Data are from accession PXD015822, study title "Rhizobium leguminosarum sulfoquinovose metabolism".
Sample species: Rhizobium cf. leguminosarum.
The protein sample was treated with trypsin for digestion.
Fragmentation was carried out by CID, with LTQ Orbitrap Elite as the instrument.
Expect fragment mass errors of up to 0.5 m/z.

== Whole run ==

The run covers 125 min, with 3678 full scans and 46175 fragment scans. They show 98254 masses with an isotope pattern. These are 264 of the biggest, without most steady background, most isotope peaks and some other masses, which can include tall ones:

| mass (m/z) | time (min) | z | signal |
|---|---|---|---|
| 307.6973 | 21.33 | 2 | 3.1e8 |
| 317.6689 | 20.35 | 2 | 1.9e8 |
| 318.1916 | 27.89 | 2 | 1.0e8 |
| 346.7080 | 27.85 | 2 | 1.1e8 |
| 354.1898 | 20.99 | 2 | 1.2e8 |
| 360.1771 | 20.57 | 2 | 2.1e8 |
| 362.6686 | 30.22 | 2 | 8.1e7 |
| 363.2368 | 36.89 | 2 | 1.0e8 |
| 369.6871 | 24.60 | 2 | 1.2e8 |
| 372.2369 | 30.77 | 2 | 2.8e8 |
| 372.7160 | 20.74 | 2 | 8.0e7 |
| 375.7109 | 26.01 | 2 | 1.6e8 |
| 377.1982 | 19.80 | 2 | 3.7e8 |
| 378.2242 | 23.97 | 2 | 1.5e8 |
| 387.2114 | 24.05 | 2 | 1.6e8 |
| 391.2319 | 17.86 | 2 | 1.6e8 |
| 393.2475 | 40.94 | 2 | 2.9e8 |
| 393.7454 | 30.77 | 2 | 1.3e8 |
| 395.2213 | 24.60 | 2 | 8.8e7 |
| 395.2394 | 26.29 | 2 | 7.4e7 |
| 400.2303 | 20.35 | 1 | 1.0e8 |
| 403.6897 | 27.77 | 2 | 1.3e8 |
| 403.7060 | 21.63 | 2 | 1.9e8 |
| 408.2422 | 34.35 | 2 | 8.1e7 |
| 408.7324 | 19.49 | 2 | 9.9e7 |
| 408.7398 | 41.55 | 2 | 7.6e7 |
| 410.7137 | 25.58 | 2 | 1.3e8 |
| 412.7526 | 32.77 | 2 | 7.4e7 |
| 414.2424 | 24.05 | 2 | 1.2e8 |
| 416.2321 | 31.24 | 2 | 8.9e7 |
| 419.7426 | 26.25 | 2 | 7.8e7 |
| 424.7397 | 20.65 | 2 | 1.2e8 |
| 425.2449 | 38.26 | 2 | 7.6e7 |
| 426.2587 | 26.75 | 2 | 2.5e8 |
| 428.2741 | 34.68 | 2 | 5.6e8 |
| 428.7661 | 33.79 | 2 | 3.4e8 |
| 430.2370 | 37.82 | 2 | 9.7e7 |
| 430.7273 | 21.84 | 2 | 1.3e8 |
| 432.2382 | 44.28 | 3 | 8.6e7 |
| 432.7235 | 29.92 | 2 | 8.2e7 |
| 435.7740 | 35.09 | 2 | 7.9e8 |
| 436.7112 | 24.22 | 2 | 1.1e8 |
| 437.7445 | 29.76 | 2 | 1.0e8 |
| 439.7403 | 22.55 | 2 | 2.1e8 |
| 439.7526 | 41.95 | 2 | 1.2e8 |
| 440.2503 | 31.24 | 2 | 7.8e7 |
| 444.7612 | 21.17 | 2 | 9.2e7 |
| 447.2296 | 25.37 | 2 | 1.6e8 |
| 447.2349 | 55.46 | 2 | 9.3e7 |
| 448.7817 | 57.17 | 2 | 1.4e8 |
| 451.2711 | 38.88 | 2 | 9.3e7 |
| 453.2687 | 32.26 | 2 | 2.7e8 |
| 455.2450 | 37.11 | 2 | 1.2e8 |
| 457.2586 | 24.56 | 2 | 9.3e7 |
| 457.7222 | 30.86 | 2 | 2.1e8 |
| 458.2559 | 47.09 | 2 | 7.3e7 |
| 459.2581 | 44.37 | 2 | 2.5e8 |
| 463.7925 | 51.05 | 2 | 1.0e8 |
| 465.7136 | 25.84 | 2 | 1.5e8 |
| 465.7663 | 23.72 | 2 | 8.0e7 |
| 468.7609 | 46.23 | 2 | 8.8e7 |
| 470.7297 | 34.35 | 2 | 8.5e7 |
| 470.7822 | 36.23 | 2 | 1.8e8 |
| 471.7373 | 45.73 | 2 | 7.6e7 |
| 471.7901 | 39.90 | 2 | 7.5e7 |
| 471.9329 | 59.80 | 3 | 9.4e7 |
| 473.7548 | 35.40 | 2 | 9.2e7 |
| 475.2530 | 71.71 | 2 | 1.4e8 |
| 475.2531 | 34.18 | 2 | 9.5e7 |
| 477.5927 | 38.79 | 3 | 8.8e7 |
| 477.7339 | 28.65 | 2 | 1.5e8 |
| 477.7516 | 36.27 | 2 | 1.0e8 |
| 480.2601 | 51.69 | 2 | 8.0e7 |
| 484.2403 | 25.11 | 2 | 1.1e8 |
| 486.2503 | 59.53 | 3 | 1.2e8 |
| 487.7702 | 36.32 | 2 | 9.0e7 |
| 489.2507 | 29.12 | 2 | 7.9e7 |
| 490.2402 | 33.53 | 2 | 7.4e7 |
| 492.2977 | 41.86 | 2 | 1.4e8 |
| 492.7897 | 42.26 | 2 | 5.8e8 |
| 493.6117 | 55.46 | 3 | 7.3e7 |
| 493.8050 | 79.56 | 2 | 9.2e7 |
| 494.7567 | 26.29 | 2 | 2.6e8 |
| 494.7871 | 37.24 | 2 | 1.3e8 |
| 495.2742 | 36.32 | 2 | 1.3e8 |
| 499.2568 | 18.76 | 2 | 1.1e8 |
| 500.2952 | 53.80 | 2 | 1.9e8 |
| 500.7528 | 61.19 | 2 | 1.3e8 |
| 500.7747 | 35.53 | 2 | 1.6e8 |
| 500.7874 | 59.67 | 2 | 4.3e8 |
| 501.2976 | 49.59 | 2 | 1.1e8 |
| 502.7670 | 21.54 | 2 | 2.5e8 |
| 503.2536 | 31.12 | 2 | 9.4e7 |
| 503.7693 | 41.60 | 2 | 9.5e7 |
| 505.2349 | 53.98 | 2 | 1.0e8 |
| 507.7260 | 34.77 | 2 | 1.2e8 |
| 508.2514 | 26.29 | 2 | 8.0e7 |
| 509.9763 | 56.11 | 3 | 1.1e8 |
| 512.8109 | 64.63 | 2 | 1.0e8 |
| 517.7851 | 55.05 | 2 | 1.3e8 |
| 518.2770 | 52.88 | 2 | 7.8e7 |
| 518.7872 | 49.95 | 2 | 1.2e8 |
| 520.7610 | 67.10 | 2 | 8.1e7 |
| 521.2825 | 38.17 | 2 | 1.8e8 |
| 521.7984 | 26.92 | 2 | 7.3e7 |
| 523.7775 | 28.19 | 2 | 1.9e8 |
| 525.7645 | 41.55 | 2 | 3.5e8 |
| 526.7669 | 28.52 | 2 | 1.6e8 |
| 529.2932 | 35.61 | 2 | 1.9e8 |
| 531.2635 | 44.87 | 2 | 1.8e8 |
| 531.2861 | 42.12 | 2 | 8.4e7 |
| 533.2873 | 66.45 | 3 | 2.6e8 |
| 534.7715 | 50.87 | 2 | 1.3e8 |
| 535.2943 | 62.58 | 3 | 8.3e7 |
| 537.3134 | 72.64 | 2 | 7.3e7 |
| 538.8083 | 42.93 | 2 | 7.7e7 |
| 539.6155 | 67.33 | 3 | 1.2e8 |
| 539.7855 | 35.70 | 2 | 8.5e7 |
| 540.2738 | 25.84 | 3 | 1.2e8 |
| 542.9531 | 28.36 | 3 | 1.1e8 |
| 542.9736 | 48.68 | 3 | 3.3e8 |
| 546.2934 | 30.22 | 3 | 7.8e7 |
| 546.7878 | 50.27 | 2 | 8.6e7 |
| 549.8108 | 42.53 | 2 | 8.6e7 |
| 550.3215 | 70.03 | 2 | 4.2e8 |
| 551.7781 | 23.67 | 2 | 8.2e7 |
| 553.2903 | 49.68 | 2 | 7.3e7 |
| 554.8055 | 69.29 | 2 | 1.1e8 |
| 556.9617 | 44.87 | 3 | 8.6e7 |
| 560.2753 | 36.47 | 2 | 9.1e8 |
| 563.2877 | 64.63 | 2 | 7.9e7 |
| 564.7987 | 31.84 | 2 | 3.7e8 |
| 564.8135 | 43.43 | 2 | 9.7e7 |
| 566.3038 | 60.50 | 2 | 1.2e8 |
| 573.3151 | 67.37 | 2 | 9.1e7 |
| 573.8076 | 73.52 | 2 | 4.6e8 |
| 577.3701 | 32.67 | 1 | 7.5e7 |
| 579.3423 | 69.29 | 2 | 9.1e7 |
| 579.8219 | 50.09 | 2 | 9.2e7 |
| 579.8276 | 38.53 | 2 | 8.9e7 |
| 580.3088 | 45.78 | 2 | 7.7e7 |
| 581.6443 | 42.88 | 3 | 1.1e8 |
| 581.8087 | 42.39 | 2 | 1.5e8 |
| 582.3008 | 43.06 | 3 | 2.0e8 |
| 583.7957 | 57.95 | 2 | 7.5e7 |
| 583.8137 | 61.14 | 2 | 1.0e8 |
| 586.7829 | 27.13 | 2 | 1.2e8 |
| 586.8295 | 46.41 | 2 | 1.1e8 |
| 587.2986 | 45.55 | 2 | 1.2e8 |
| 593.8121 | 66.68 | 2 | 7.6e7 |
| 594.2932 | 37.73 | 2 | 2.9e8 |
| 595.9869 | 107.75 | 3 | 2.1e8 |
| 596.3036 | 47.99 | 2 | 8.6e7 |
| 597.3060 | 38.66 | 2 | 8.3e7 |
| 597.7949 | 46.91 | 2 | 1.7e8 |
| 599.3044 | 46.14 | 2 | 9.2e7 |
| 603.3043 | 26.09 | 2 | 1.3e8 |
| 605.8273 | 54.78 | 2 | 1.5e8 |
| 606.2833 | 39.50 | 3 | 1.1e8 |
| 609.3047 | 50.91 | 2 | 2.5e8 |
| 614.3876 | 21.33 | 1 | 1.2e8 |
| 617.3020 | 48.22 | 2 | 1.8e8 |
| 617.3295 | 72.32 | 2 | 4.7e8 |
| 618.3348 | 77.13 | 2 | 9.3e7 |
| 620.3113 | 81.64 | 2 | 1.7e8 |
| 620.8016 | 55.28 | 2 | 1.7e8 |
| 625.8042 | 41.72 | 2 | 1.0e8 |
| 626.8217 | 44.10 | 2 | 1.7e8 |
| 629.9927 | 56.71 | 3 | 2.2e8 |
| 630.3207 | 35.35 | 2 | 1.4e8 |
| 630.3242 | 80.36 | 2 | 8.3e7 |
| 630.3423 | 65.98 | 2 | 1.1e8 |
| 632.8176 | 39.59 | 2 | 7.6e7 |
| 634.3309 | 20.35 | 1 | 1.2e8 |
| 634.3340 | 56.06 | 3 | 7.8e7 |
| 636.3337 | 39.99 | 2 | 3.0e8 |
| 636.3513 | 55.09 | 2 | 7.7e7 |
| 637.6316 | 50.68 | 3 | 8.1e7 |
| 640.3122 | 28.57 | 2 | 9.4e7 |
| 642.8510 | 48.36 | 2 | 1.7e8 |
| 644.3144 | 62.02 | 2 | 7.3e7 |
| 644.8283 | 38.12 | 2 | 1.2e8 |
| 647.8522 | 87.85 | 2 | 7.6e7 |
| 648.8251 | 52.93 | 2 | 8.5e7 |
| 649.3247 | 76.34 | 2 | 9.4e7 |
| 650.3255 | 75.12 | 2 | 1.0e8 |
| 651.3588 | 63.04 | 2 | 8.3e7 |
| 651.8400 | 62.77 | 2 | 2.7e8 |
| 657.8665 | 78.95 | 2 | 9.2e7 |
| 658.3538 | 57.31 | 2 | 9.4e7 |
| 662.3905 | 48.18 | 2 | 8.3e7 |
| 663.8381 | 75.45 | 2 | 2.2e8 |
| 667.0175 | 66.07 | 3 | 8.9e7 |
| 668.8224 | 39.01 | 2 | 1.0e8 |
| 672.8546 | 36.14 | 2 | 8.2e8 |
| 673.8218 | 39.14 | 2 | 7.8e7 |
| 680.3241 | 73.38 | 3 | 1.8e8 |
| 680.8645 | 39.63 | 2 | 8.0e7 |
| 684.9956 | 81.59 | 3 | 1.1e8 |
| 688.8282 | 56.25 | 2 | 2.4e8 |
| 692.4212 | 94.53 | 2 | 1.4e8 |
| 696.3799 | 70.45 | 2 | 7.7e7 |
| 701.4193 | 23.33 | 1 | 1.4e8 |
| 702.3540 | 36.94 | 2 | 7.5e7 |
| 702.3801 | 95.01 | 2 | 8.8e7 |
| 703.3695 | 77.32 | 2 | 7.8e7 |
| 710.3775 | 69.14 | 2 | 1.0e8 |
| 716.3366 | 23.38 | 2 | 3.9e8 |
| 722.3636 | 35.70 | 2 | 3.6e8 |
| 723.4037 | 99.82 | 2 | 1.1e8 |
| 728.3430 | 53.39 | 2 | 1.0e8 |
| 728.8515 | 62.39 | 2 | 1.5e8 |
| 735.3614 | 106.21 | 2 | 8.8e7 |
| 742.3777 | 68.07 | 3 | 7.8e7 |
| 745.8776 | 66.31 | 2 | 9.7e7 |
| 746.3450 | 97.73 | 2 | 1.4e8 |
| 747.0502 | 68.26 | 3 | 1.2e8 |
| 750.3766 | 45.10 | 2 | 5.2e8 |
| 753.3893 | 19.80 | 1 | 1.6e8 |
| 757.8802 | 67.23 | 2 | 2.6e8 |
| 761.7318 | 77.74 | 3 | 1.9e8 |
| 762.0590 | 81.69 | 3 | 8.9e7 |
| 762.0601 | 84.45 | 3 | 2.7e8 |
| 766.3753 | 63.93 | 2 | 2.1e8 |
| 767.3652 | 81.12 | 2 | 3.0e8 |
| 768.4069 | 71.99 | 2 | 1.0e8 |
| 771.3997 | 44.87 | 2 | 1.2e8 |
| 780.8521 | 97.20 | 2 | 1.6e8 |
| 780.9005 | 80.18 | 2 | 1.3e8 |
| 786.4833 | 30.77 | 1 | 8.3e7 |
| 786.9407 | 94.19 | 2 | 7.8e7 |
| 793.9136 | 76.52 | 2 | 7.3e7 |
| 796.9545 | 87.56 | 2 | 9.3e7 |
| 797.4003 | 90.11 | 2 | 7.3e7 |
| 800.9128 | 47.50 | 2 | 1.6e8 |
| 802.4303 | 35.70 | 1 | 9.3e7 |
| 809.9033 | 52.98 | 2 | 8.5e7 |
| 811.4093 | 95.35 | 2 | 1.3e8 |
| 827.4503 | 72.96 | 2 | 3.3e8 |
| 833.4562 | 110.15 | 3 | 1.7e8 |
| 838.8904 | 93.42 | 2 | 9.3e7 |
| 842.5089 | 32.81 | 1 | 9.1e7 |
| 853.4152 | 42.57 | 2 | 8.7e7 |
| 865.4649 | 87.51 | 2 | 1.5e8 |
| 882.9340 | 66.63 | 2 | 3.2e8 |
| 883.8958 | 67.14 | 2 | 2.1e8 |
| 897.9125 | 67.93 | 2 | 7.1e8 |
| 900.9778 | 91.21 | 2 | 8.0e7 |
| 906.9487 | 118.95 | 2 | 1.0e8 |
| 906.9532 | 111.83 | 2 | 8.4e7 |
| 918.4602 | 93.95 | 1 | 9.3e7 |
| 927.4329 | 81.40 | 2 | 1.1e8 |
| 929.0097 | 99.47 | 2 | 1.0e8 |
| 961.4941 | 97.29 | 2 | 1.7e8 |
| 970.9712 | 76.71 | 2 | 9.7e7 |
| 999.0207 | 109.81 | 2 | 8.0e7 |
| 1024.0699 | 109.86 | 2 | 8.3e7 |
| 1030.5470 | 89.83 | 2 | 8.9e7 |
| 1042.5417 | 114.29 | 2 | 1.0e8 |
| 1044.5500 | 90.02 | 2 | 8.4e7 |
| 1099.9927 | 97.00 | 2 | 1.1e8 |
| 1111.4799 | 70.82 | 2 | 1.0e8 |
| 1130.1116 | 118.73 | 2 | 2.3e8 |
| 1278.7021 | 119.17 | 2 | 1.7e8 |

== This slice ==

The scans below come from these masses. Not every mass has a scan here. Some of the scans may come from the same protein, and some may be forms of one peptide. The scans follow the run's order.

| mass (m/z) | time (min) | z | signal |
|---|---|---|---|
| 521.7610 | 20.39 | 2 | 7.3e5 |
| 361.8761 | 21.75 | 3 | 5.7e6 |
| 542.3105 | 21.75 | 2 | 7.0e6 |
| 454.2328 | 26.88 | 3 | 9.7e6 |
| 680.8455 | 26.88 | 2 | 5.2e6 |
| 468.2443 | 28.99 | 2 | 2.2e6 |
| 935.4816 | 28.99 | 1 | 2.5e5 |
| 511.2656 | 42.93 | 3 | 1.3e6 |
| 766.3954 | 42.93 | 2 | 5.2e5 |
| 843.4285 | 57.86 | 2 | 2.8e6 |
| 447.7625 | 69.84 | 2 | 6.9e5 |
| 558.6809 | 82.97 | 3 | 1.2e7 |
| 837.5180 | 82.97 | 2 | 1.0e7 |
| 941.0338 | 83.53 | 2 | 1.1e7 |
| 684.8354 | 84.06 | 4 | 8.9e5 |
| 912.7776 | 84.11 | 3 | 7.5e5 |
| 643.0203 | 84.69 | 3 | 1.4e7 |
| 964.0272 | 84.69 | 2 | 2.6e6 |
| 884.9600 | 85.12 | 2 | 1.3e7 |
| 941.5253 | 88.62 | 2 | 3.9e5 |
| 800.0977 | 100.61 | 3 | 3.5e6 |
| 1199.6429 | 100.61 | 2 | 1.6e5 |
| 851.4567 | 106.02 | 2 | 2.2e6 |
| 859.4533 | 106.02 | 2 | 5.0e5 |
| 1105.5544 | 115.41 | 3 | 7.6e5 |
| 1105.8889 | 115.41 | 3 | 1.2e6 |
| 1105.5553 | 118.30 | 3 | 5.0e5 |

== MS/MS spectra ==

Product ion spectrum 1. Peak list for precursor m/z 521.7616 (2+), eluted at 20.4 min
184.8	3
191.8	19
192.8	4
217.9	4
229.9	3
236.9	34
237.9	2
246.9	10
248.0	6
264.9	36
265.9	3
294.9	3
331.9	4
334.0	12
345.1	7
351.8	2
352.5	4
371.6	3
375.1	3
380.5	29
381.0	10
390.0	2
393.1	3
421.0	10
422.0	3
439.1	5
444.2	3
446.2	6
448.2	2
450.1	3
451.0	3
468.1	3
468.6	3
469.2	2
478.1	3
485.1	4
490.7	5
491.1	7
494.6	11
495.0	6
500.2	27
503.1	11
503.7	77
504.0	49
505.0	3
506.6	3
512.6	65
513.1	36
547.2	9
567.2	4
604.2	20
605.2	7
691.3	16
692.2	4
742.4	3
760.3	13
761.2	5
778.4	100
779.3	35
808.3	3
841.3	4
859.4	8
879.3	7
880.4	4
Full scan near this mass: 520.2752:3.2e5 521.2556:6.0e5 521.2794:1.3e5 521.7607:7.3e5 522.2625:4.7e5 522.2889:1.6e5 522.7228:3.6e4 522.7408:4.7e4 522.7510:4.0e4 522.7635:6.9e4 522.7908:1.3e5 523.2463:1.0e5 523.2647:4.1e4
Assigned peaks:
345.1: y_3 +GLR
446.2: y_4 +T
547.2: y_5 +T
604.2: y_6 +G
691.3: y_7 +S
778.4: y_8 +S
879.3: y_9 +T
264.9: b_2 +YT
439.1: b_4 +SS
760.3: y_8-H2O
246.9: b_2-H2O
334.0: b_3-H2O
421.0: b_4-H2O
478.1: b_5-H2O
236.9: a_2
512.6: precursor-H2O²⁺
422.0: b_4-H2O iso1
605.2: y_6 iso1
692.2: y_7 iso1
779.3: y_8 iso1
880.4: y_9 iso1
Likeliest peptide: YTSSGTTGLR
Match confidence: firm

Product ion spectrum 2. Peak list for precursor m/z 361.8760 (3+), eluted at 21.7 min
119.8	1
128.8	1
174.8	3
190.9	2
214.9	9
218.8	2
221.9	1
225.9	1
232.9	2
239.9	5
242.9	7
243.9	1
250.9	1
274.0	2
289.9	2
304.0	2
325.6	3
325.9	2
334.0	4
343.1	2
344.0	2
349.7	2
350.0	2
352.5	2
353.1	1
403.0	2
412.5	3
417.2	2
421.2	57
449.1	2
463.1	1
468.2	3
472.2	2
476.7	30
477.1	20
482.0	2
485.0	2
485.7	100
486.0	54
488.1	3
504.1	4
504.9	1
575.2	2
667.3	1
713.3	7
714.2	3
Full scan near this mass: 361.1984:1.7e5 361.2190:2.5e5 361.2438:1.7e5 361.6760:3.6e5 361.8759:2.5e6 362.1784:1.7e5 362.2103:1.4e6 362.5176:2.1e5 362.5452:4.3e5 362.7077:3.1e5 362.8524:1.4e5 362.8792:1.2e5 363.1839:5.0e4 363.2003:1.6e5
Assigned peaks:
304.0: y_2 +ER
417.2: y_3 +L
488.1: y_4 +A
713.3: y_6 +PQ
421.2: y_7²⁺ +K
485.7: y_8²⁺ +E
242.9: b_2 +IE
468.2: b_4 +KP
334.0: b_6²⁺ +QA
476.7: y_8-H2O²⁺
214.9: a_2
714.2: y_6 iso1
Likeliest peptide: IEKPQALER
Match confidence: firm

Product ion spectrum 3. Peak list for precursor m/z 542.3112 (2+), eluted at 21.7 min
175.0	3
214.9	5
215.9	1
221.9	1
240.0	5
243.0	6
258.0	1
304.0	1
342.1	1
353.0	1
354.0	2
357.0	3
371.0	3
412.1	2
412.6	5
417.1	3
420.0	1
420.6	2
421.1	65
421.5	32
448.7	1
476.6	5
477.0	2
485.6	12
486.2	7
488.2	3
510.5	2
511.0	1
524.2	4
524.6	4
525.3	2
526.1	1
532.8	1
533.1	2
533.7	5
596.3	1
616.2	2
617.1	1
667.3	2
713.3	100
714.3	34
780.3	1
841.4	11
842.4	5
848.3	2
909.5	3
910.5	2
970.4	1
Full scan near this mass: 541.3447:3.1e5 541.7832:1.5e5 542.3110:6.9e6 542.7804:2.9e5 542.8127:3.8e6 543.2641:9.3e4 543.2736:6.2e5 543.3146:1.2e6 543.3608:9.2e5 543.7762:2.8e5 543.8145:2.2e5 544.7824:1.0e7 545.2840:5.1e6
Same neutral mass as scan 2, in a different charge state and at about the same time. Recurring here: that scan's b_2, y_3, y_4, y_6, y_7²⁺ and y_8²⁺.
Assigned peaks:
175.0: y_1 +R
417.1: y_3 +LE
488.2: y_4 +A
713.3: y_6 +PQ
357.0: y_6²⁺
841.4: y_7 +K
421.1: y_7²⁺
485.6: y_8²⁺ +E
243.0: b_2 +IE
371.0: b_3 +K
667.3: b_6 +PQA
780.3: b_7 +L
909.5: b_8 +E
476.6: y_8-H2O²⁺
354.0: b_3-NH3
214.9: a_2
533.1: precursor-H2O²⁺
714.3: y_6 iso1
842.4: y_7 iso1
910.5: b_8 iso1
Likeliest peptide: IEKPQALER
Match confidence: firm

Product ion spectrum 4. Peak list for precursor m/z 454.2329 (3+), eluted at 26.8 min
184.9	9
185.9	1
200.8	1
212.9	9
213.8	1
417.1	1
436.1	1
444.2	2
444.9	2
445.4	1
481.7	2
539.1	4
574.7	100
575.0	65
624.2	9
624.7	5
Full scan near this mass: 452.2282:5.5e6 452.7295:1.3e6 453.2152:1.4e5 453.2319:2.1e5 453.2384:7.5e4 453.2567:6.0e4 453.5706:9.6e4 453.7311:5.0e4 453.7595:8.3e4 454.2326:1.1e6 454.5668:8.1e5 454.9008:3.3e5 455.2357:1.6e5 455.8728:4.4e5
Assigned peaks:
444.2: y_4
481.7: y_9²⁺
539.1: y_10²⁺ +D
574.7: y_11²⁺ +A
624.2: y_12²⁺ +V
212.9: b_2 +IV
184.9: a_2
Likeliest peptide: IVADEGFGKPGDR
Match confidence: firm

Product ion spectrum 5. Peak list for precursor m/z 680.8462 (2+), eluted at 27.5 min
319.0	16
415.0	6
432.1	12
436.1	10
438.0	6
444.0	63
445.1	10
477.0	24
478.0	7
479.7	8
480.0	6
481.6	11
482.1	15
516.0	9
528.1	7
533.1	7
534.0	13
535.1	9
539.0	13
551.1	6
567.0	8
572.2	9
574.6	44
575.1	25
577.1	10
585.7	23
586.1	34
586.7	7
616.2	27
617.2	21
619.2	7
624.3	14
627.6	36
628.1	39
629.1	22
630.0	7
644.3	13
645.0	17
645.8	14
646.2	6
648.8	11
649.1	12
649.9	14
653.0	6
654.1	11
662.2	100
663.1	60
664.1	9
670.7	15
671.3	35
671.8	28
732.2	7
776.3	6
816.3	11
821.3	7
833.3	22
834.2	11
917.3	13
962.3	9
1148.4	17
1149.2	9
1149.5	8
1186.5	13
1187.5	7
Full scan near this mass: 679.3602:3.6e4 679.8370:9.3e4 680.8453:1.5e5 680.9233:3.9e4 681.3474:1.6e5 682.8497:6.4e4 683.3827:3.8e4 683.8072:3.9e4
The same neutral mass as scan 4, at another charge. Recurring here: scan 4's y_4, y_9²⁺, y_10²⁺, y_11²⁺ and y_12²⁺.
Assigned peaks:
444.0: y_4
572.2: y_5 +K
776.3: y_7 +FG
833.3: y_8 +G
962.3: y_9 +E
481.6: y_9²⁺
539.0: y_10²⁺ +D
1148.4: y_11 +A
574.6: y_11²⁺
624.3: y_12²⁺ +V
528.1: b_5
732.2: b_7 +GF
917.3: b_9 +GK
1186.5: b_12 +PGD
816.3: y_8-NH3
567.0: b_6-H2O
671.8: precursor-H2O²⁺
445.1: y_4 iso1
834.2: y_8 iso1
1149.2: y_11 iso1
1187.5: b_12 iso1
Likeliest peptide: IVADEGFGKPGDR
Match confidence: firm

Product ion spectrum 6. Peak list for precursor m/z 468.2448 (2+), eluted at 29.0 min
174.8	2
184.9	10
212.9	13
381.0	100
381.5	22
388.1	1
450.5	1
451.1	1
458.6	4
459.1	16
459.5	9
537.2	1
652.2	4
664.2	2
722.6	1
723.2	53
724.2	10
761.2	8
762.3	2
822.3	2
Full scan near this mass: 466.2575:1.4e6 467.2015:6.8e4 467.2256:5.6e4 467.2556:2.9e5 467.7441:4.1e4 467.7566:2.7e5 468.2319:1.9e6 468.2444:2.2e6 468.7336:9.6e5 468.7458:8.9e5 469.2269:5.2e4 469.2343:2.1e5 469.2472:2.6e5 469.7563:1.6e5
Assigned peaks:
537.2: y_5
652.2: y_6 +D
723.2: y_7 +A
822.3: y_8 +V
212.9: b_2 +IV
184.9: a_2
761.2: a_8
459.1: precursor-H2O²⁺
724.2: y_7 iso1
Likeliest peptide: IVADEGFGK
Match confidence: firm

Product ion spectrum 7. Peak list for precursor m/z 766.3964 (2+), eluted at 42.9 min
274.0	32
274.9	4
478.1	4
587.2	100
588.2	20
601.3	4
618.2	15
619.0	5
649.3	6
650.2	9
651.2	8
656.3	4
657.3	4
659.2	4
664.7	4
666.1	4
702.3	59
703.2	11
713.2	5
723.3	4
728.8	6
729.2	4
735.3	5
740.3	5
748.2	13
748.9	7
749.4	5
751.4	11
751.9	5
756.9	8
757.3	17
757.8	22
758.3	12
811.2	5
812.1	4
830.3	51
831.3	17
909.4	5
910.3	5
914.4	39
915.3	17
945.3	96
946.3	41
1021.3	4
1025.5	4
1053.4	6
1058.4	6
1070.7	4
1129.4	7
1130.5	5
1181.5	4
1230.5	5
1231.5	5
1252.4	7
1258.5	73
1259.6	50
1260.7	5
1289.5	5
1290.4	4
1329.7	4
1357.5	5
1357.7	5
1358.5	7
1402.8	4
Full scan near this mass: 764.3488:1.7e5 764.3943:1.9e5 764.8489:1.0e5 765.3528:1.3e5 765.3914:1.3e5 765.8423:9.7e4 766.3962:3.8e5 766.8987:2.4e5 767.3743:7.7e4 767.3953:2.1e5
Assigned peaks:
274.0: y_2 +VR
587.2: y_5 +LAE
702.3: y_6 +D
914.4: y_8 +PD
649.3: y_11²⁺ +VQR
618.2: b_5
830.3: b_7 +PD
945.3: b_8 +D
1058.4: b_9 +L
1129.4: b_10 +A
1258.5: b_11 +E
1357.5: b_12 +V
1053.4: y_9-NH3
1181.5: y_10-NH3
601.3: b_5-NH3
1230.5: a_11
1329.7: a_12
757.3: precursor-H2O²⁺
588.2: y_5 iso1
619.0: b_5 iso1
703.2: y_6 iso1
831.3: b_7 iso1
915.3: y_8 iso1
946.3: b_8 iso1
1130.5: b_10 iso1
1259.6: b_11 iso1
Likeliest peptide: SFVQRPDDLAEVR
Match confidence: firm

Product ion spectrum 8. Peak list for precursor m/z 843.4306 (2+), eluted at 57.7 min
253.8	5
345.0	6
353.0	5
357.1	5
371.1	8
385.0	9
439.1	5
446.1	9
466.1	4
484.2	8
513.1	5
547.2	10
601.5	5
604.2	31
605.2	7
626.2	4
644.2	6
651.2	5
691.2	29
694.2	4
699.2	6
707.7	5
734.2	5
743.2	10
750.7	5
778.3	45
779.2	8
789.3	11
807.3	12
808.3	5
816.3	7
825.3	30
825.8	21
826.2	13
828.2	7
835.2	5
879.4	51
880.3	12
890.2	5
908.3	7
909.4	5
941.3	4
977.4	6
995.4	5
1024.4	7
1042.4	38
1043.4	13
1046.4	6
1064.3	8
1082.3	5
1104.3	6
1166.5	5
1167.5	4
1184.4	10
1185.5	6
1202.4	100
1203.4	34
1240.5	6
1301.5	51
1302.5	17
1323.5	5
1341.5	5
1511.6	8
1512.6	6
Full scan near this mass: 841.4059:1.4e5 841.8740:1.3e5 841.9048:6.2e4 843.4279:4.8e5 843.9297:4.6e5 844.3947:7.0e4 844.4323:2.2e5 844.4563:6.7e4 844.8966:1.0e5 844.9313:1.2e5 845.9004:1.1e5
Compared with scan 1, this peptide measures about 643.34 Da heavier. Shared peaks include that scan's y_3, y_4, y_5, y_6, y_7, y_8 and y_9. Shifted by that mass: that scan's b_2 to 908.3 (b_8 here), b_4 to 1082.3 (b_10 here).
Assigned peaks:
345.0: y_3 +GLR
446.1: y_4 +T
547.2: y_5 +T
604.2: y_6 +G
691.2: y_7 +S
778.3: y_8 +S
879.4: y_9 +T
1042.4: y_10 +Y
1202.4: y_11 +C[+57.0215]
1301.5: y_12 +V
651.2: y_12²⁺
707.7: y_13²⁺ +I
743.2: y_14²⁺ +A
385.0: b_4
484.2: b_5 +V
644.2: b_6 +C[+57.0215]
807.3: b_7 +Y
908.3: b_8 +T
995.4: b_9 +S
1082.3: b_10 +S
1240.5: b_12 +GT
1341.5: b_13 +T
1511.6: b_15 +GL
1024.4: y_10-H2O
1184.4: y_11-H2O
466.1: b_5-H2O
626.2: b_6-H2O
789.3: b_7-H2O
890.2: b_8-H2O
977.4: b_9-H2O
1064.3: b_10-H2O
1323.5: b_13-H2O
357.1: a_4
605.2: y_6 iso1
779.2: y_8 iso1
808.3: b_7 iso1
880.3: y_9 iso1
909.4: b_8 iso1
1043.4: y_10 iso1
1203.4: y_11 iso1
1302.5: y_12 iso1
1512.6: b_15 iso1
Likeliest peptide: LSAIVC[+57.0215]YTSSGTTGLR
Match confidence: firm

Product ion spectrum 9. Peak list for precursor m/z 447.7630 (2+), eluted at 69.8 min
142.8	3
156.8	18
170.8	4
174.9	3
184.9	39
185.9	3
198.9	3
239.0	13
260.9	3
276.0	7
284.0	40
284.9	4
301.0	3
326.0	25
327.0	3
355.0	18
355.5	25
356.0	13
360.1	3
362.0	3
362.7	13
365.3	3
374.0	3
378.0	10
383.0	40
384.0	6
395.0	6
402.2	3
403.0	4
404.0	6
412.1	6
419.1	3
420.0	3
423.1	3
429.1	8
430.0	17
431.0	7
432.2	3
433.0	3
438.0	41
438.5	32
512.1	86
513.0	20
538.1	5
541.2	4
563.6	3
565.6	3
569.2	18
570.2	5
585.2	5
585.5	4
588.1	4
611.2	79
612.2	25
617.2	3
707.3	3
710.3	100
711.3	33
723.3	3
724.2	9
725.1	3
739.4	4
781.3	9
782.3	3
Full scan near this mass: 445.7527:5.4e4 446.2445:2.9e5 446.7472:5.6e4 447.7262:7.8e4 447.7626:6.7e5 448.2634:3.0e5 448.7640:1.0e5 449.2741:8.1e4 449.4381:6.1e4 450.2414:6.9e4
Assigned peaks:
326.0: y_3 +GLH
512.1: y_4 +W
611.2: y_5 +V
710.3: y_6 +V
355.5: y_6²⁺
781.3: y_7 +A
184.9: b_2 +LA
284.0: b_3 +V
383.0: b_4 +V
569.2: b_5 +W
739.4: b_7 +GL
541.2: a_5
438.5: precursor-H2O²⁺
384.0: b_4 iso1
513.0: y_4 iso1
570.2: b_5 iso1
612.2: y_5 iso1
711.3: y_6 iso1
782.3: y_7 iso1
Likeliest peptide: LAVVWGLH
Match confidence: firm

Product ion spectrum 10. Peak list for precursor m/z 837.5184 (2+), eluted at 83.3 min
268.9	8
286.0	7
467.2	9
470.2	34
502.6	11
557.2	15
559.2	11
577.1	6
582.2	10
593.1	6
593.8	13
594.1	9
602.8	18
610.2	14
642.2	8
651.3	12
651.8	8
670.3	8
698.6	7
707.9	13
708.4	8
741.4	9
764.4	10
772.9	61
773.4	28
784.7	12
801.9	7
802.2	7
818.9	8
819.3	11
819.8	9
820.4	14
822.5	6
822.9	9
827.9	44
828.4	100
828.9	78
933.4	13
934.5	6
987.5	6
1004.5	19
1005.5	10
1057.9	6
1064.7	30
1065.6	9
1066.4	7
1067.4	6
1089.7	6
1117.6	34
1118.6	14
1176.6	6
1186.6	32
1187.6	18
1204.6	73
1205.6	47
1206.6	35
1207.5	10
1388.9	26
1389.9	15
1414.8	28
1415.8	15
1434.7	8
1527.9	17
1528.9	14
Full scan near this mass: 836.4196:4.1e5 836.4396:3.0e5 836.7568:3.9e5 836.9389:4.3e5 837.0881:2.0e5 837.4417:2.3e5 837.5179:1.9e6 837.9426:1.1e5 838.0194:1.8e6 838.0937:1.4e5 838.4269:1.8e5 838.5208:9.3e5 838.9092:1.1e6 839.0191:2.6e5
Assigned peaks:
470.2: y_4
557.2: y_5 +S
670.3: y_6 +L
741.4: y_7 +A
1064.7: y_10 +PIL
1388.9: y_13 +PQV
772.9: y_14²⁺ +R
286.0: b_2 +ER
610.2: b_5 +PQV
820.4: b_7 +PI
933.4: b_8 +L
467.2: b_8²⁺
1004.5: b_9 +A
1117.6: b_10 +L
1204.6: b_11 +S
602.8: b_11²⁺
1414.8: b_13 +PI
707.9: b_13²⁺
1527.9: b_14 +I
268.9: b_2-NH3
987.5: b_9-NH3
1186.6: b_11-H2O
1089.7: a_10
1176.6: a_11
582.2: a_5 or y_11²⁺
828.4: precursor-H2O²⁺
934.5: b_8 iso1
1005.5: b_9 iso1
1065.6: y_10 iso1
1118.6: b_10 iso1
1205.6: b_11 iso1
1389.9: y_13 iso1
1415.8: b_13 iso1
1528.9: b_14 iso1
Likeliest peptide: ERPQVPILALSPIIK
Match confidence: firm

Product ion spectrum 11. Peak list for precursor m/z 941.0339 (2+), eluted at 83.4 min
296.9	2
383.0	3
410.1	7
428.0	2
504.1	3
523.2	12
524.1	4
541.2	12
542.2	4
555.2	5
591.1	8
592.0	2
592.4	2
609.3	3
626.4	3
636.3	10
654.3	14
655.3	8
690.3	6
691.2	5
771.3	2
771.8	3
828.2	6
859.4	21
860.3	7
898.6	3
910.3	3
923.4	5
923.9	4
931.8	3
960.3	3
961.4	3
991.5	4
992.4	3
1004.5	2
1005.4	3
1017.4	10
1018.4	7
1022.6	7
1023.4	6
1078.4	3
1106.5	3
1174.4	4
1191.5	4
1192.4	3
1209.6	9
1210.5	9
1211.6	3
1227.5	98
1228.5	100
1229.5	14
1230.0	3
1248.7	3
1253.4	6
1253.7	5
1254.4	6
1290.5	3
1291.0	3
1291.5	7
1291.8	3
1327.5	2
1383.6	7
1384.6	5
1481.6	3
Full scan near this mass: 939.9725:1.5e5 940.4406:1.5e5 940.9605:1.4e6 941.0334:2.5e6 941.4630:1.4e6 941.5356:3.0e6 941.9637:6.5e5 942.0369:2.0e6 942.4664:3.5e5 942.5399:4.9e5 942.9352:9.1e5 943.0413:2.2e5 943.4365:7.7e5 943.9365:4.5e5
Assigned peaks:
859.4: y_8
960.3: y_9 +T
1017.4: y_10 +G
1227.5: y_12 +PL
1383.6: y_14 +GV
555.2: b_6
654.3: b_7 +V
1022.6: b_11
1209.6: y_12-H2O
1210.5: y_12-NH3
636.3: b_7-H2O
1004.5: b_11-H2O
626.4: a_7
860.3: y_8 iso1
1018.4: y_10 iso1
1023.4: b_11 iso1
1211.6: y_12-NH3 iso1
1384.6: y_14 iso1
Likeliest peptide: IIISAGVPLGTPGATNMIR
Match confidence: good

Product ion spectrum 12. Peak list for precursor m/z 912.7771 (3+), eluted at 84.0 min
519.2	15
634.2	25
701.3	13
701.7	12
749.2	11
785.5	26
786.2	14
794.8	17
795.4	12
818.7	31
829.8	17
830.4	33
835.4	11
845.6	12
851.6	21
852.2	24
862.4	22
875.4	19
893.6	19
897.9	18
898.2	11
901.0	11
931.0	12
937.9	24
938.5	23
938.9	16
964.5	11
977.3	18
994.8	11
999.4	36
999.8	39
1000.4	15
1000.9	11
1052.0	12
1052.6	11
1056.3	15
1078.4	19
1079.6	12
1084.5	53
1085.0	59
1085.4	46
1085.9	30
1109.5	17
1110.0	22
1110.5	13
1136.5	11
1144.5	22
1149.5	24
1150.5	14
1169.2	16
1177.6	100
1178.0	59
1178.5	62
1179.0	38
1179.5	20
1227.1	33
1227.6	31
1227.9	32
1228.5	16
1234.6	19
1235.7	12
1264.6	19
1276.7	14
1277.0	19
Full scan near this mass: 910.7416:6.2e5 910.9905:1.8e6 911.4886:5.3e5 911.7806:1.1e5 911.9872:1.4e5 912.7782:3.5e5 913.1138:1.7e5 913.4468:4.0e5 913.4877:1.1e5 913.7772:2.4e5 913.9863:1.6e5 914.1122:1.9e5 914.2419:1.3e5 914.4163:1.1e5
Assigned peaks:
519.2: y_4
634.2: y_5 +D
749.2: y_6 +D
862.4: y_7 +L
977.3: y_8 +D
1078.4: y_9 +T
1149.5: y_10 +A
1264.6: y_11 +D
701.3: y_12²⁺ +H
931.0: y_16²⁺
999.8: y_17²⁺ +H
1056.3: y_18²⁺ +L
1085.0: y_19²⁺ +G
1177.6: y_20²⁺ +W
1227.1: y_21²⁺ +V
818.7: y_21³⁺
1276.7: y_22²⁺ +V
1234.6: b_11
829.8: b_15²⁺
937.9: b_17²⁺ +TD
994.8: b_18²⁺ +L
1052.0: b_19²⁺ +D
1109.5: b_20²⁺ +D
785.5: b_14-H2O²⁺ or y_20³⁺
1150.5: y_10 iso1
1235.7: b_11 iso1
Likeliest peptide: LAVVWGLHC[+57.0215]VVTHDATDLDDMVNR
Match confidence: firm

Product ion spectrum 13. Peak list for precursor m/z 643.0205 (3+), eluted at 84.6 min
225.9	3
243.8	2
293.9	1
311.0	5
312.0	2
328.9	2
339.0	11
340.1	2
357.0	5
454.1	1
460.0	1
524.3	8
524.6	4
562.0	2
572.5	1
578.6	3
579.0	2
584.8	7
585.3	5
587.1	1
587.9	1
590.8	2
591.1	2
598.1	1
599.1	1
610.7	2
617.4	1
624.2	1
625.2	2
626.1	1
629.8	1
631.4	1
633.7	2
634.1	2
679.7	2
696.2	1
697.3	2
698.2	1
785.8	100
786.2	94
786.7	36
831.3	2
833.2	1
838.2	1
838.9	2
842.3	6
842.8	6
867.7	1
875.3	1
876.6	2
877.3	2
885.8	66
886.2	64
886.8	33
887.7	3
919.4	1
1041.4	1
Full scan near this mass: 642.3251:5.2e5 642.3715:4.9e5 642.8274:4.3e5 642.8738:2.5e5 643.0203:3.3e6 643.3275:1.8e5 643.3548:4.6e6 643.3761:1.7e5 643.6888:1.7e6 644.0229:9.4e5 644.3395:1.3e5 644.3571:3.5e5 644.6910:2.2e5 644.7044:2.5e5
Assigned peaks:
785.8: y_15²⁺
524.6: y_15³⁺
842.8: y_16²⁺ +L
885.8: y_17²⁺ +S
590.8: b_13²⁺
Likeliest peptide: GVSLPDTLLGVGALTDKDR
Match confidence: firm

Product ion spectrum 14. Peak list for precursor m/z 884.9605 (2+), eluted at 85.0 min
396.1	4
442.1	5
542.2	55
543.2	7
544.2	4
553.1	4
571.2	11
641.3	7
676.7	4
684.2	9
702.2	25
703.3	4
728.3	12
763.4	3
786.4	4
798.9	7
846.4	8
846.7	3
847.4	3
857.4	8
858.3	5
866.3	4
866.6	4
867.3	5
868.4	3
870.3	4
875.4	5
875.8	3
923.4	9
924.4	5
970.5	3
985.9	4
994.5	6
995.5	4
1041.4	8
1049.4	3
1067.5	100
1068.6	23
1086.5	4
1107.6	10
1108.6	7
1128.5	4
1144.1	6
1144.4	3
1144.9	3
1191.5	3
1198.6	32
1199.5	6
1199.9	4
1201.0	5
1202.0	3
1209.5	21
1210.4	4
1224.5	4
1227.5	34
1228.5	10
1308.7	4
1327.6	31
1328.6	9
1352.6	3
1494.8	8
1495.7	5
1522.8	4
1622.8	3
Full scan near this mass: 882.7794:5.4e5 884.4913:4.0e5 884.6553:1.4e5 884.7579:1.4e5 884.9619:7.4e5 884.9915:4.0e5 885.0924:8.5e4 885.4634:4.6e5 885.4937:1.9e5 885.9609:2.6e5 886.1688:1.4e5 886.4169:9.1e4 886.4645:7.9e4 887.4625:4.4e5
Assigned peaks:
542.2: y_5
641.3: y_6 +V
728.3: y_7 +S
857.4: y_8 +E
970.5: y_9 +L
1067.5: y_10 +P
1198.6: y_11 +M
1327.6: y_12 +E
798.9: y_15²⁺ +LGV
442.1: b_5
571.2: b_6 +E
702.2: b_7 +M
1041.4: b_10 +PLE
1128.5: b_11 +S
1227.5: b_12 +V
1494.8: b_15 +PGI
1622.8: b_16 +Q
1049.4: y_10-H2O
553.1: b_6-H2O
684.2: b_7-H2O
1209.5: b_12-H2O
703.3: b_7 iso1
858.3: y_8 iso1
1068.6: y_10 iso1
1210.4: b_12-H2O iso1
1228.5: b_12 iso1
1328.6: y_12 iso1
1495.7: b_15 iso1
Likeliest peptide: GDLGVEMPLESVPGIQK
Match confidence: firm

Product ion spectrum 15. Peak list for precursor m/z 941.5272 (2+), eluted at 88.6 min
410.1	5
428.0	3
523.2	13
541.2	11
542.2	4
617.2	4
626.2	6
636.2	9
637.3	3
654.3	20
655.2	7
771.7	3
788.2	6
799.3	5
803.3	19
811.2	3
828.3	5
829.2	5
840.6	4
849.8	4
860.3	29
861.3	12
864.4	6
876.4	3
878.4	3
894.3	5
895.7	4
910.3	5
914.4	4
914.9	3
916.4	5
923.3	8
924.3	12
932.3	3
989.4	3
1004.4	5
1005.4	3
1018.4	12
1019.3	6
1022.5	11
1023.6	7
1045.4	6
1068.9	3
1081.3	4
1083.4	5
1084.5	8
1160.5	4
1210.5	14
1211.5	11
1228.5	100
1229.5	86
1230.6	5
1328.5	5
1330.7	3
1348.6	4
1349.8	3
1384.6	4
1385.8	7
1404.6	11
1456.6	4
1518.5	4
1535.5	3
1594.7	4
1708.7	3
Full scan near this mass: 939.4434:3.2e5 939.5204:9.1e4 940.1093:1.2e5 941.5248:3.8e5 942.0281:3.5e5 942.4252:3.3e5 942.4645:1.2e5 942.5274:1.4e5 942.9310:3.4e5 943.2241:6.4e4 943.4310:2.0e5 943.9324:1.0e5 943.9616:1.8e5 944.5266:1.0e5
Assigned peaks:
860.3: y_8
1018.4: y_10 +GT
1228.5: y_12 +PL
1384.6: y_14 +GV
828.3: y_17²⁺ +ISA
654.3: b_7
864.4: b_9 +PL
1022.5: b_11 +GT
1348.6: b_15
1594.7: b_17 +N[+0.9840]M
617.2: y_5-H2O
1210.5: y_12-H2O
410.1: b_4-NH3
636.2: b_7-H2O
1330.7: b_15-H2O
626.2: a_7
655.2: b_7 iso1
861.3: y_8 iso1
1019.3: y_10 iso1
1023.6: b_11 iso1
1229.5: y_12 iso1
1349.8: b_15 iso1
Likeliest peptide: IIISAGVPLGTPGATN[+0.9840]MIR
Match confidence: fair

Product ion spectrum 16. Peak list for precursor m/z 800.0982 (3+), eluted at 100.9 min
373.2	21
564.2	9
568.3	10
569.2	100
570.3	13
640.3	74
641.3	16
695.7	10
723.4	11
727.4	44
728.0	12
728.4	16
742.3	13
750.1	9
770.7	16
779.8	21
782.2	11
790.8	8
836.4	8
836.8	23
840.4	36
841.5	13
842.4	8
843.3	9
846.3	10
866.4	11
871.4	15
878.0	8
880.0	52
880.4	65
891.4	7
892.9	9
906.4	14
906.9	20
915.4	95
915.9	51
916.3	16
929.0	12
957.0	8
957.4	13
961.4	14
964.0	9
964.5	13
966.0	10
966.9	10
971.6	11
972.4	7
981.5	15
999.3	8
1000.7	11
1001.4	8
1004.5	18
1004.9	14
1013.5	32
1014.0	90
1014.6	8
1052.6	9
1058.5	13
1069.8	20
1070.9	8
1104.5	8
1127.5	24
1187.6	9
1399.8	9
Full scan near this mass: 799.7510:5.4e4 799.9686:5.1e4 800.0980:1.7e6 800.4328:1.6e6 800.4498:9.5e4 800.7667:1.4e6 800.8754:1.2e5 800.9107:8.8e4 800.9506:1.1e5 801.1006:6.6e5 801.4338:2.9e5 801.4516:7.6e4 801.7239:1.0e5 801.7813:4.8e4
Assigned peaks:
373.2: y_3 +PTR
569.2: y_5 +PV
640.3: y_6 +A
727.4: y_7 +S
840.4: y_8 +I
971.6: y_9 +M
1058.5: y_10 +S
1187.6: y_11 +E
866.4: y_16²⁺
966.0: y_18²⁺ +VV
1127.5: y_21²⁺ +KPV
568.3: b_6
779.8: b_15²⁺
836.4: b_16²⁺ +I
880.4: b_17²⁺ +S
915.4: b_18²⁺ +A
964.5: b_19²⁺ +P
1014.0: b_20²⁺ +V
906.4: b_18-H2O²⁺
1004.5: b_20-H2O²⁺
570.3: y_5 iso1
641.3: y_6 iso1
841.5: y_8 iso1
972.4: y_9 iso1
Likeliest peptide: SGKPVVVATQMLESMISAPVPTR
Match confidence: firm

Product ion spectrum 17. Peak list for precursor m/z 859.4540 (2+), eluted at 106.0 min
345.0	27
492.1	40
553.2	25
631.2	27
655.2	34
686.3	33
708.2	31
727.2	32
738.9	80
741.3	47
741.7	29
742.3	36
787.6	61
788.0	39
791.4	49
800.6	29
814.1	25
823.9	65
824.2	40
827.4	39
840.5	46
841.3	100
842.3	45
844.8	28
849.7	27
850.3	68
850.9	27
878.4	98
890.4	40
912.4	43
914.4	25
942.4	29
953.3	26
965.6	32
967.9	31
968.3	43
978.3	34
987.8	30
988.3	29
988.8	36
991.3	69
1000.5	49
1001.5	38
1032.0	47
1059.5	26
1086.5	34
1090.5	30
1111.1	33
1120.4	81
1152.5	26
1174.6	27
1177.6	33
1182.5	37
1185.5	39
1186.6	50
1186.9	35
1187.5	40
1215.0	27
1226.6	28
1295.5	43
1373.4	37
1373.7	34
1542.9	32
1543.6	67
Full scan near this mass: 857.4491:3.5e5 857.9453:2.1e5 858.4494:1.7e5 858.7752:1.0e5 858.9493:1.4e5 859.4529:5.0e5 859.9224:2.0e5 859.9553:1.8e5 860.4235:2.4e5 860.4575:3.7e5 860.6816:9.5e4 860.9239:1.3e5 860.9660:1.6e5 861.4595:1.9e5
Assigned peaks:
345.0: y_3 +VAR
492.1: y_4 +M[+15.9949]
791.4: y_7 +DAL
878.4: y_8 +S
991.3: y_9 +L
1120.4: y_10 +E
727.2: b_6
840.5: b_7 +L
1226.6: b_11
1373.4: b_12 +M[+15.9949]
1543.6: b_14 +VA
850.3: precursor-H2O²⁺
Likeliest peptide: IEEIIELSDALM[+15.9949]VAR
Match confidence: firm

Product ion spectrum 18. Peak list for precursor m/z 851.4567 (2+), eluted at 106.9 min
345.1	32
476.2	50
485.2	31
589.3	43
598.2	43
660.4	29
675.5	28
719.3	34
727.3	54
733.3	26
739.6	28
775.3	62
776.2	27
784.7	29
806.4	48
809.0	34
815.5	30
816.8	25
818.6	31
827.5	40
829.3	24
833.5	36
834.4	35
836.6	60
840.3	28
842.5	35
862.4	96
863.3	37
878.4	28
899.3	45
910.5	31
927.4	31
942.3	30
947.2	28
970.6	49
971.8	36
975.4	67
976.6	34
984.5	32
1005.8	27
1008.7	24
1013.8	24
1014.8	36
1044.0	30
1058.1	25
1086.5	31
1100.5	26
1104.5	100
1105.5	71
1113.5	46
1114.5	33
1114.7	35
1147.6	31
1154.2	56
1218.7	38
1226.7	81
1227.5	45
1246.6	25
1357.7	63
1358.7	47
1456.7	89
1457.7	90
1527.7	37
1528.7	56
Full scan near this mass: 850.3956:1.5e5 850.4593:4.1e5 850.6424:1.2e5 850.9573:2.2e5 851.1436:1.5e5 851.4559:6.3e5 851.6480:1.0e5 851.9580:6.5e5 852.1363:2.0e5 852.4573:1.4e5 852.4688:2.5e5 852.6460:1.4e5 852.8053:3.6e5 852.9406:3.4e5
Compared with scan 17, the neutral mass is about 15.99 Da lighter. Shared peaks include that scan's b_6, b_7, b_11 and y_3. Moved by the same mass: scan 17's b_12 to 1357.7, b_14 to 1527.7, y_4 to 476.2, y_7 to 775.3, y_8 to 862.4.
Assigned peaks:
345.1: y_3 +VAR
476.2: y_4 +M
589.3: y_5 +L
660.4: y_6 +A
775.3: y_7 +D
862.4: y_8 +S
975.4: y_9 +L
1104.5: y_10 +E
485.2: b_4
598.2: b_5 +I
727.3: b_6 +E
840.3: b_7 +L
927.4: b_8 +S
1113.5: b_10 +DA
1226.7: b_11 +L
1357.7: b_12 +M
1456.7: b_13 +V
1527.7: b_14 +A
842.5: precursor-H2O²⁺
776.2: y_7 iso1
863.3: y_8 iso1
976.6: y_9 iso1
1105.5: y_10 iso1
1114.5: b_10 iso1
1358.7: b_12 iso1
1457.7: b_13 iso1
Likeliest peptide: IEEIIELSDALMVAR
Match confidence: firm

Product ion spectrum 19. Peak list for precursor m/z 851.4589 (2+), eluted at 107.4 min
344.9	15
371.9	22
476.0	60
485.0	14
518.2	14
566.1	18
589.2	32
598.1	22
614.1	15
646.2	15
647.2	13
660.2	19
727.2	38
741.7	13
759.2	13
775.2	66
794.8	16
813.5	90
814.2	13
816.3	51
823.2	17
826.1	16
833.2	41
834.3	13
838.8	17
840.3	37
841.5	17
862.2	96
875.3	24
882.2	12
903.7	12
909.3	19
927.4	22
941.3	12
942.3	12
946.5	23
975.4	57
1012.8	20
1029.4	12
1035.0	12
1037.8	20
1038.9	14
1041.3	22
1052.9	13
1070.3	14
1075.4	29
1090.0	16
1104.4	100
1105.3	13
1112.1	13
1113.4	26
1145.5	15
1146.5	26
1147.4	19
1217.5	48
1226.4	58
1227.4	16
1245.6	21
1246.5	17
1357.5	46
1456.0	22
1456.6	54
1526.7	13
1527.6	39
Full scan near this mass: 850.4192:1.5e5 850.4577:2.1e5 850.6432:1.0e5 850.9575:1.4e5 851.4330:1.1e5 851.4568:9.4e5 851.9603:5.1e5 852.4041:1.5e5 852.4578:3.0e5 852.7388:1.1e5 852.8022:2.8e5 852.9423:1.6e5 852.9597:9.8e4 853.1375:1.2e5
The same precursor as scan 18. Shared peaks include scan 18's y_3, y_4, y_5, y_6, y_7, y_8, y_9 and y_10.
Assigned peaks:
344.9: y_3 +VAR
476.0: y_4 +M
589.2: y_5 +L
660.2: y_6 +A
775.2: y_7 +D
862.2: y_8 +S
975.4: y_9 +L
1104.4: y_10 +E
1217.5: y_11 +I
794.8: y_14²⁺ +EEI
371.9: b_3 +IEE
485.0: b_4 +I
598.1: b_5 +I
727.2: b_6 +E
840.3: b_7 +L
927.4: b_8 +S
1113.4: b_10 +DA
1226.4: b_11 +L
1357.5: b_12 +M
1456.6: b_13 +V
1527.6: b_14 +A
909.3: b_8-H2O
841.5: b_7 iso1
1105.3: y_10 iso1
1227.4: b_11 iso1
Likeliest peptide: IEEIIELSDALMVAR
Match confidence: firm

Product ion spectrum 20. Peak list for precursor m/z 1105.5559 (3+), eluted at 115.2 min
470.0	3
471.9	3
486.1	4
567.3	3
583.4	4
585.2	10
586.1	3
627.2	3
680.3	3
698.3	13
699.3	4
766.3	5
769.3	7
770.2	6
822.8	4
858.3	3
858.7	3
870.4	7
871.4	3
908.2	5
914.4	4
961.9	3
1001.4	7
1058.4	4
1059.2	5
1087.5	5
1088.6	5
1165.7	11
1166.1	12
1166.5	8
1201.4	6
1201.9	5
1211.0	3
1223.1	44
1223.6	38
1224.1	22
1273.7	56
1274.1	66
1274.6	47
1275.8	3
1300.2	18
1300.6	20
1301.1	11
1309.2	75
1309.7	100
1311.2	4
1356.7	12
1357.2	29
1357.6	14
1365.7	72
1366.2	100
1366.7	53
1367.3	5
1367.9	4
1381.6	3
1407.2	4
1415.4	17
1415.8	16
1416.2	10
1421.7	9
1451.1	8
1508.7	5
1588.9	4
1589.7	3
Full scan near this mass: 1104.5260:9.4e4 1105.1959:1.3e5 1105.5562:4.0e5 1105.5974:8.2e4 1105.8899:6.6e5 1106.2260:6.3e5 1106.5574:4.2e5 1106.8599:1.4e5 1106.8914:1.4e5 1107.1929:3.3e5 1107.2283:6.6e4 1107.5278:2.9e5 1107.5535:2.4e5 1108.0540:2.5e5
Assigned peaks:
914.4: y_8
858.7: y_15²⁺
908.2: y_16²⁺ +V
1166.1: y_20²⁺
1223.1: y_21²⁺ +D
1274.1: y_22²⁺ +T
1309.2: y_23²⁺ +A
1365.7: y_24²⁺ +L
1415.4: y_25²⁺ +V
1451.1: y_26²⁺ +A
486.1: b_5
585.2: b_6 +V
698.3: b_7 +L
769.3: b_8 +A
870.4: b_9 +T
1201.4: b_22²⁺
1300.2: y_23-H2O²⁺
567.3: b_6-H2O
680.3: b_7-H2O
586.1: b_6 iso1
699.3: b_7 iso1
871.4: b_9 iso1
Likeliest peptide: ADLDAVLATDDVDWVALSFVQRPDDLAEVR
Match confidence: firm

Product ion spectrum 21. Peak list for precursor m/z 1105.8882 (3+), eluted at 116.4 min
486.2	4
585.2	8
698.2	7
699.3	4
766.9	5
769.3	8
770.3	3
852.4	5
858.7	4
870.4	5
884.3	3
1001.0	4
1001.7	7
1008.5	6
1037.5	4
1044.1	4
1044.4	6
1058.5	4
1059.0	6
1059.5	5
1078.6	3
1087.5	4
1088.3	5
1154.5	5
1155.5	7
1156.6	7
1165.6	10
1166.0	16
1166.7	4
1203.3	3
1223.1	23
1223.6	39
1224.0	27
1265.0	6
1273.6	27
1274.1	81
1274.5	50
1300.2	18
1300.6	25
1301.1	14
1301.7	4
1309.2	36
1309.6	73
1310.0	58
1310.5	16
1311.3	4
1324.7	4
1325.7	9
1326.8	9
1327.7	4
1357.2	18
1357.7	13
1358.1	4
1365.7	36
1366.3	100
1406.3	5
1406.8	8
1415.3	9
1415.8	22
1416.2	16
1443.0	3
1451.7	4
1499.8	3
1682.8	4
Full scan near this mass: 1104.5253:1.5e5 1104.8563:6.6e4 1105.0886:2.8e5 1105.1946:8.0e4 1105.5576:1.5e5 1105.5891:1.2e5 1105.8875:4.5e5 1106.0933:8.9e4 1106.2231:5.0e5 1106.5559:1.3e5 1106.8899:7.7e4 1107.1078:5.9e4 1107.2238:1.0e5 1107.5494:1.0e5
Assigned peaks:
858.7: y_15²⁺
1058.5: y_18²⁺ +DWV
1166.0: y_20²⁺ +DV
1223.6: y_21²⁺ +D
1273.6: y_22²⁺ +T
1309.6: y_23²⁺ +A
1365.7: y_24²⁺ +L
1415.3: y_25²⁺ +V
486.2: b_5
585.2: b_6 +V
698.2: b_7 +L
769.3: b_8 +A
870.4: b_9 +T
1300.2: y_23-H2O²⁺
852.4: b_9-H2O
1357.2: y_24-NH3²⁺ or y_24-H2O²⁺
699.3: b_7 iso1
770.3: b_8 iso1
Likeliest peptide: ADLDAVLATDDVDWVALSFVQRPDDLAEVR selected as M+1
Match confidence: fair
Lower-ranked matches: ADLDAVLATDDVDWVALSFVQ[+0.9840]RPDDLAEVR [speculative]

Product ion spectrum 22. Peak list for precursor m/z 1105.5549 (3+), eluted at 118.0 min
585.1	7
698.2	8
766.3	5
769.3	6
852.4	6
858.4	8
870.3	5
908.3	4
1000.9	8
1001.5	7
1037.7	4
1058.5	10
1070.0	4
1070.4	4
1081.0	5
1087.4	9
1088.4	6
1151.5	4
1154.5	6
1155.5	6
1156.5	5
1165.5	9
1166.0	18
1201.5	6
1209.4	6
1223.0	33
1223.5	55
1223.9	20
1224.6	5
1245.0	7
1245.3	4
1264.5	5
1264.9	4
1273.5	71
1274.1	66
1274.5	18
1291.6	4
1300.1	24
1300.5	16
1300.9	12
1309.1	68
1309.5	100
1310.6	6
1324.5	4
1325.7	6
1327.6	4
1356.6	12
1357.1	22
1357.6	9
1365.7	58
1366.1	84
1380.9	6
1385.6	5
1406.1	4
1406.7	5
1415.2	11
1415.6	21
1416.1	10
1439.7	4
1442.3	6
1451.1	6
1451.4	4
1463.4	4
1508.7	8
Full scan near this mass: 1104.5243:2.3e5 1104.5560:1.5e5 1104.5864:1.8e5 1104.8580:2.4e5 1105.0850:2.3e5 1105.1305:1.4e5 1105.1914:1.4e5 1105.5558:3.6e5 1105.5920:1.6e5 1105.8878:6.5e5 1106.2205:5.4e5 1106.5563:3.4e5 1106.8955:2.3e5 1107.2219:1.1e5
The same precursor as scan 20, but 3 min later. The peaks in common include that scan's b_8, b_9, y_15²⁺, y_20²⁺, y_21²⁺, y_23²⁺, y_24²⁺ and y_25²⁺.
Assigned peaks:
1070.4: y_9
858.4: y_15²⁺
1058.5: y_18²⁺ +DWV
1166.0: y_20²⁺ +DV
1223.5: y_21²⁺ +D
1273.5: y_22²⁺ +T
1309.5: y_23²⁺ +A
1366.1: y_24²⁺ +L
1415.6: y_25²⁺ +V
1508.7: y_27²⁺ +DA
698.2: b_7
769.3: b_8 +A
870.3: b_9 +T
1300.1: y_23-H2O²⁺
852.4: b_9-H2O
1357.1: y_24-NH3²⁺ or y_24-H2O²⁺
Likeliest peptide: ADLDAVLATDDVDWVALSFVQRPDDLAEVR
Match confidence: firm

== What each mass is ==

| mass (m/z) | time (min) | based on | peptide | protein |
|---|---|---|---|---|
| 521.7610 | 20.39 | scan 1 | YTSSGTTGLR | Pyruvate kinase (A0A1L3ZFT3) |
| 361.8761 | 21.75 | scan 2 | IEKPQALER | Pyruvate kinase (A0A1L3ZFT3) |
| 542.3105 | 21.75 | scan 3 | IEKPQALER | Pyruvate kinase (A0A1L3ZFT3) |
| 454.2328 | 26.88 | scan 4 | IVADEGFGKPGDR | Pyruvate kinase (A0A1L3ZFT3) |
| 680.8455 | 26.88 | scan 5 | IVADEGFGKPGDR | Pyruvate kinase (A0A1L3ZFT3) |
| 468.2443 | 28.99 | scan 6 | IVADEGFGK | Pyruvate kinase (A0A1L3ZFT3) |
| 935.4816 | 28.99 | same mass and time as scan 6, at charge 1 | IVADEGFGK | Pyruvate kinase (A0A1L3ZFT3) |
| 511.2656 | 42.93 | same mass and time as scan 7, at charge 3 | SFVQRPDDLAEVR | Pyruvate kinase (A0A1L3ZFT3) |
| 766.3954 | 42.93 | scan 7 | SFVQRPDDLAEVR | Pyruvate kinase (A0A1L3ZFT3) |
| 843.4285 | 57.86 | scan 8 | LSAIVC[+57.0215]YTSSGTTGLR | Pyruvate kinase (A0A1L3ZFT3) |
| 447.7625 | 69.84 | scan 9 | LAVVWGLH | Pyruvate kinase (A0A1L3ZFT3) |
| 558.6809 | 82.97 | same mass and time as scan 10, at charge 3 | ERPQVPILALSPIIK | Pyruvate kinase (A0A1L3ZFT3) |
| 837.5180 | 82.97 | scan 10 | ERPQVPILALSPIIK | Pyruvate kinase (A0A1L3ZFT3) |
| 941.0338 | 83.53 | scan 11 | IIISAGVPLGTPGATNMIR | Pyruvate kinase (A0A1L3ZFT3) |
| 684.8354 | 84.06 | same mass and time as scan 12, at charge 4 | LAVVWGLHC[+57.0215]VVTHDATDLDDMVNR | Pyruvate kinase (A0A1L3ZFT3) |
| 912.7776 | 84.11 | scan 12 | LAVVWGLHC[+57.0215]VVTHDATDLDDMVNR | Pyruvate kinase (A0A1L3ZFT3) |
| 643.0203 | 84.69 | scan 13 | GVSLPDTLLGVGALTDKDR | Pyruvate kinase (A0A1L3ZFT3) |
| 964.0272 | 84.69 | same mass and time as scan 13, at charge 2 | GVSLPDTLLGVGALTDKDR | Pyruvate kinase (A0A1L3ZFT3) |
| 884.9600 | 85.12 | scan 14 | GDLGVEMPLESVPGIQK | Pyruvate kinase (A0A1L3ZFT3) |
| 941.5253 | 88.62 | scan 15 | IIISAGVPLGTPGATN[+0.9840]MIR (uncertain) | Pyruvate kinase (A0A1L3ZFT3), if the peptide is right |
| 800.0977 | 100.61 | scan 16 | SGKPVVVATQMLESMISAPVPTR | Pyruvate kinase (A0A1L3ZFT3) |
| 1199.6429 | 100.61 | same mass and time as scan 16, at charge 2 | SGKPVVVATQMLESMISAPVPTR | Pyruvate kinase (A0A1L3ZFT3) |
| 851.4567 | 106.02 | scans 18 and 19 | IEEIIELSDALMVAR | Pyruvate kinase (A0A1L3ZFT3) |
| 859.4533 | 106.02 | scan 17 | IEEIIELSDALM[+15.9949]VAR | Pyruvate kinase (A0A1L3ZFT3) |
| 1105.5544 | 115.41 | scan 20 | ADLDAVLATDDVDWVALSFVQRPDDLAEVR | Pyruvate kinase (A0A1L3ZFT3) |
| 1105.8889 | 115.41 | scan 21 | ADLDAVLATDDVDWVALSFVQRPDDLAEVR selected as M+1 (uncertain) | Pyruvate kinase (A0A1L3ZFT3) |
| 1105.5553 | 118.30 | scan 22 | ADLDAVLATDDVDWVALSFVQRPDDLAEVR | Pyruvate kinase (A0A1L3ZFT3) |

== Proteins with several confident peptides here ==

- Scans 1, 2, 3, 4, 5, 6, 7, 8, 9, 10, 11, 12, 13, 14, 16, 17, 18, 19, 20, 21 and 22: 15 peptides of Pyruvate kinase (BMW22_25305, A0A1L3ZFT3, Rhizobium leguminosarum). These scans cover residues 158-206, 219-259, 268-290, 371-386, 390-404, 409-432 and 436-467 of its 479 residues. Scan 15 may belong here too.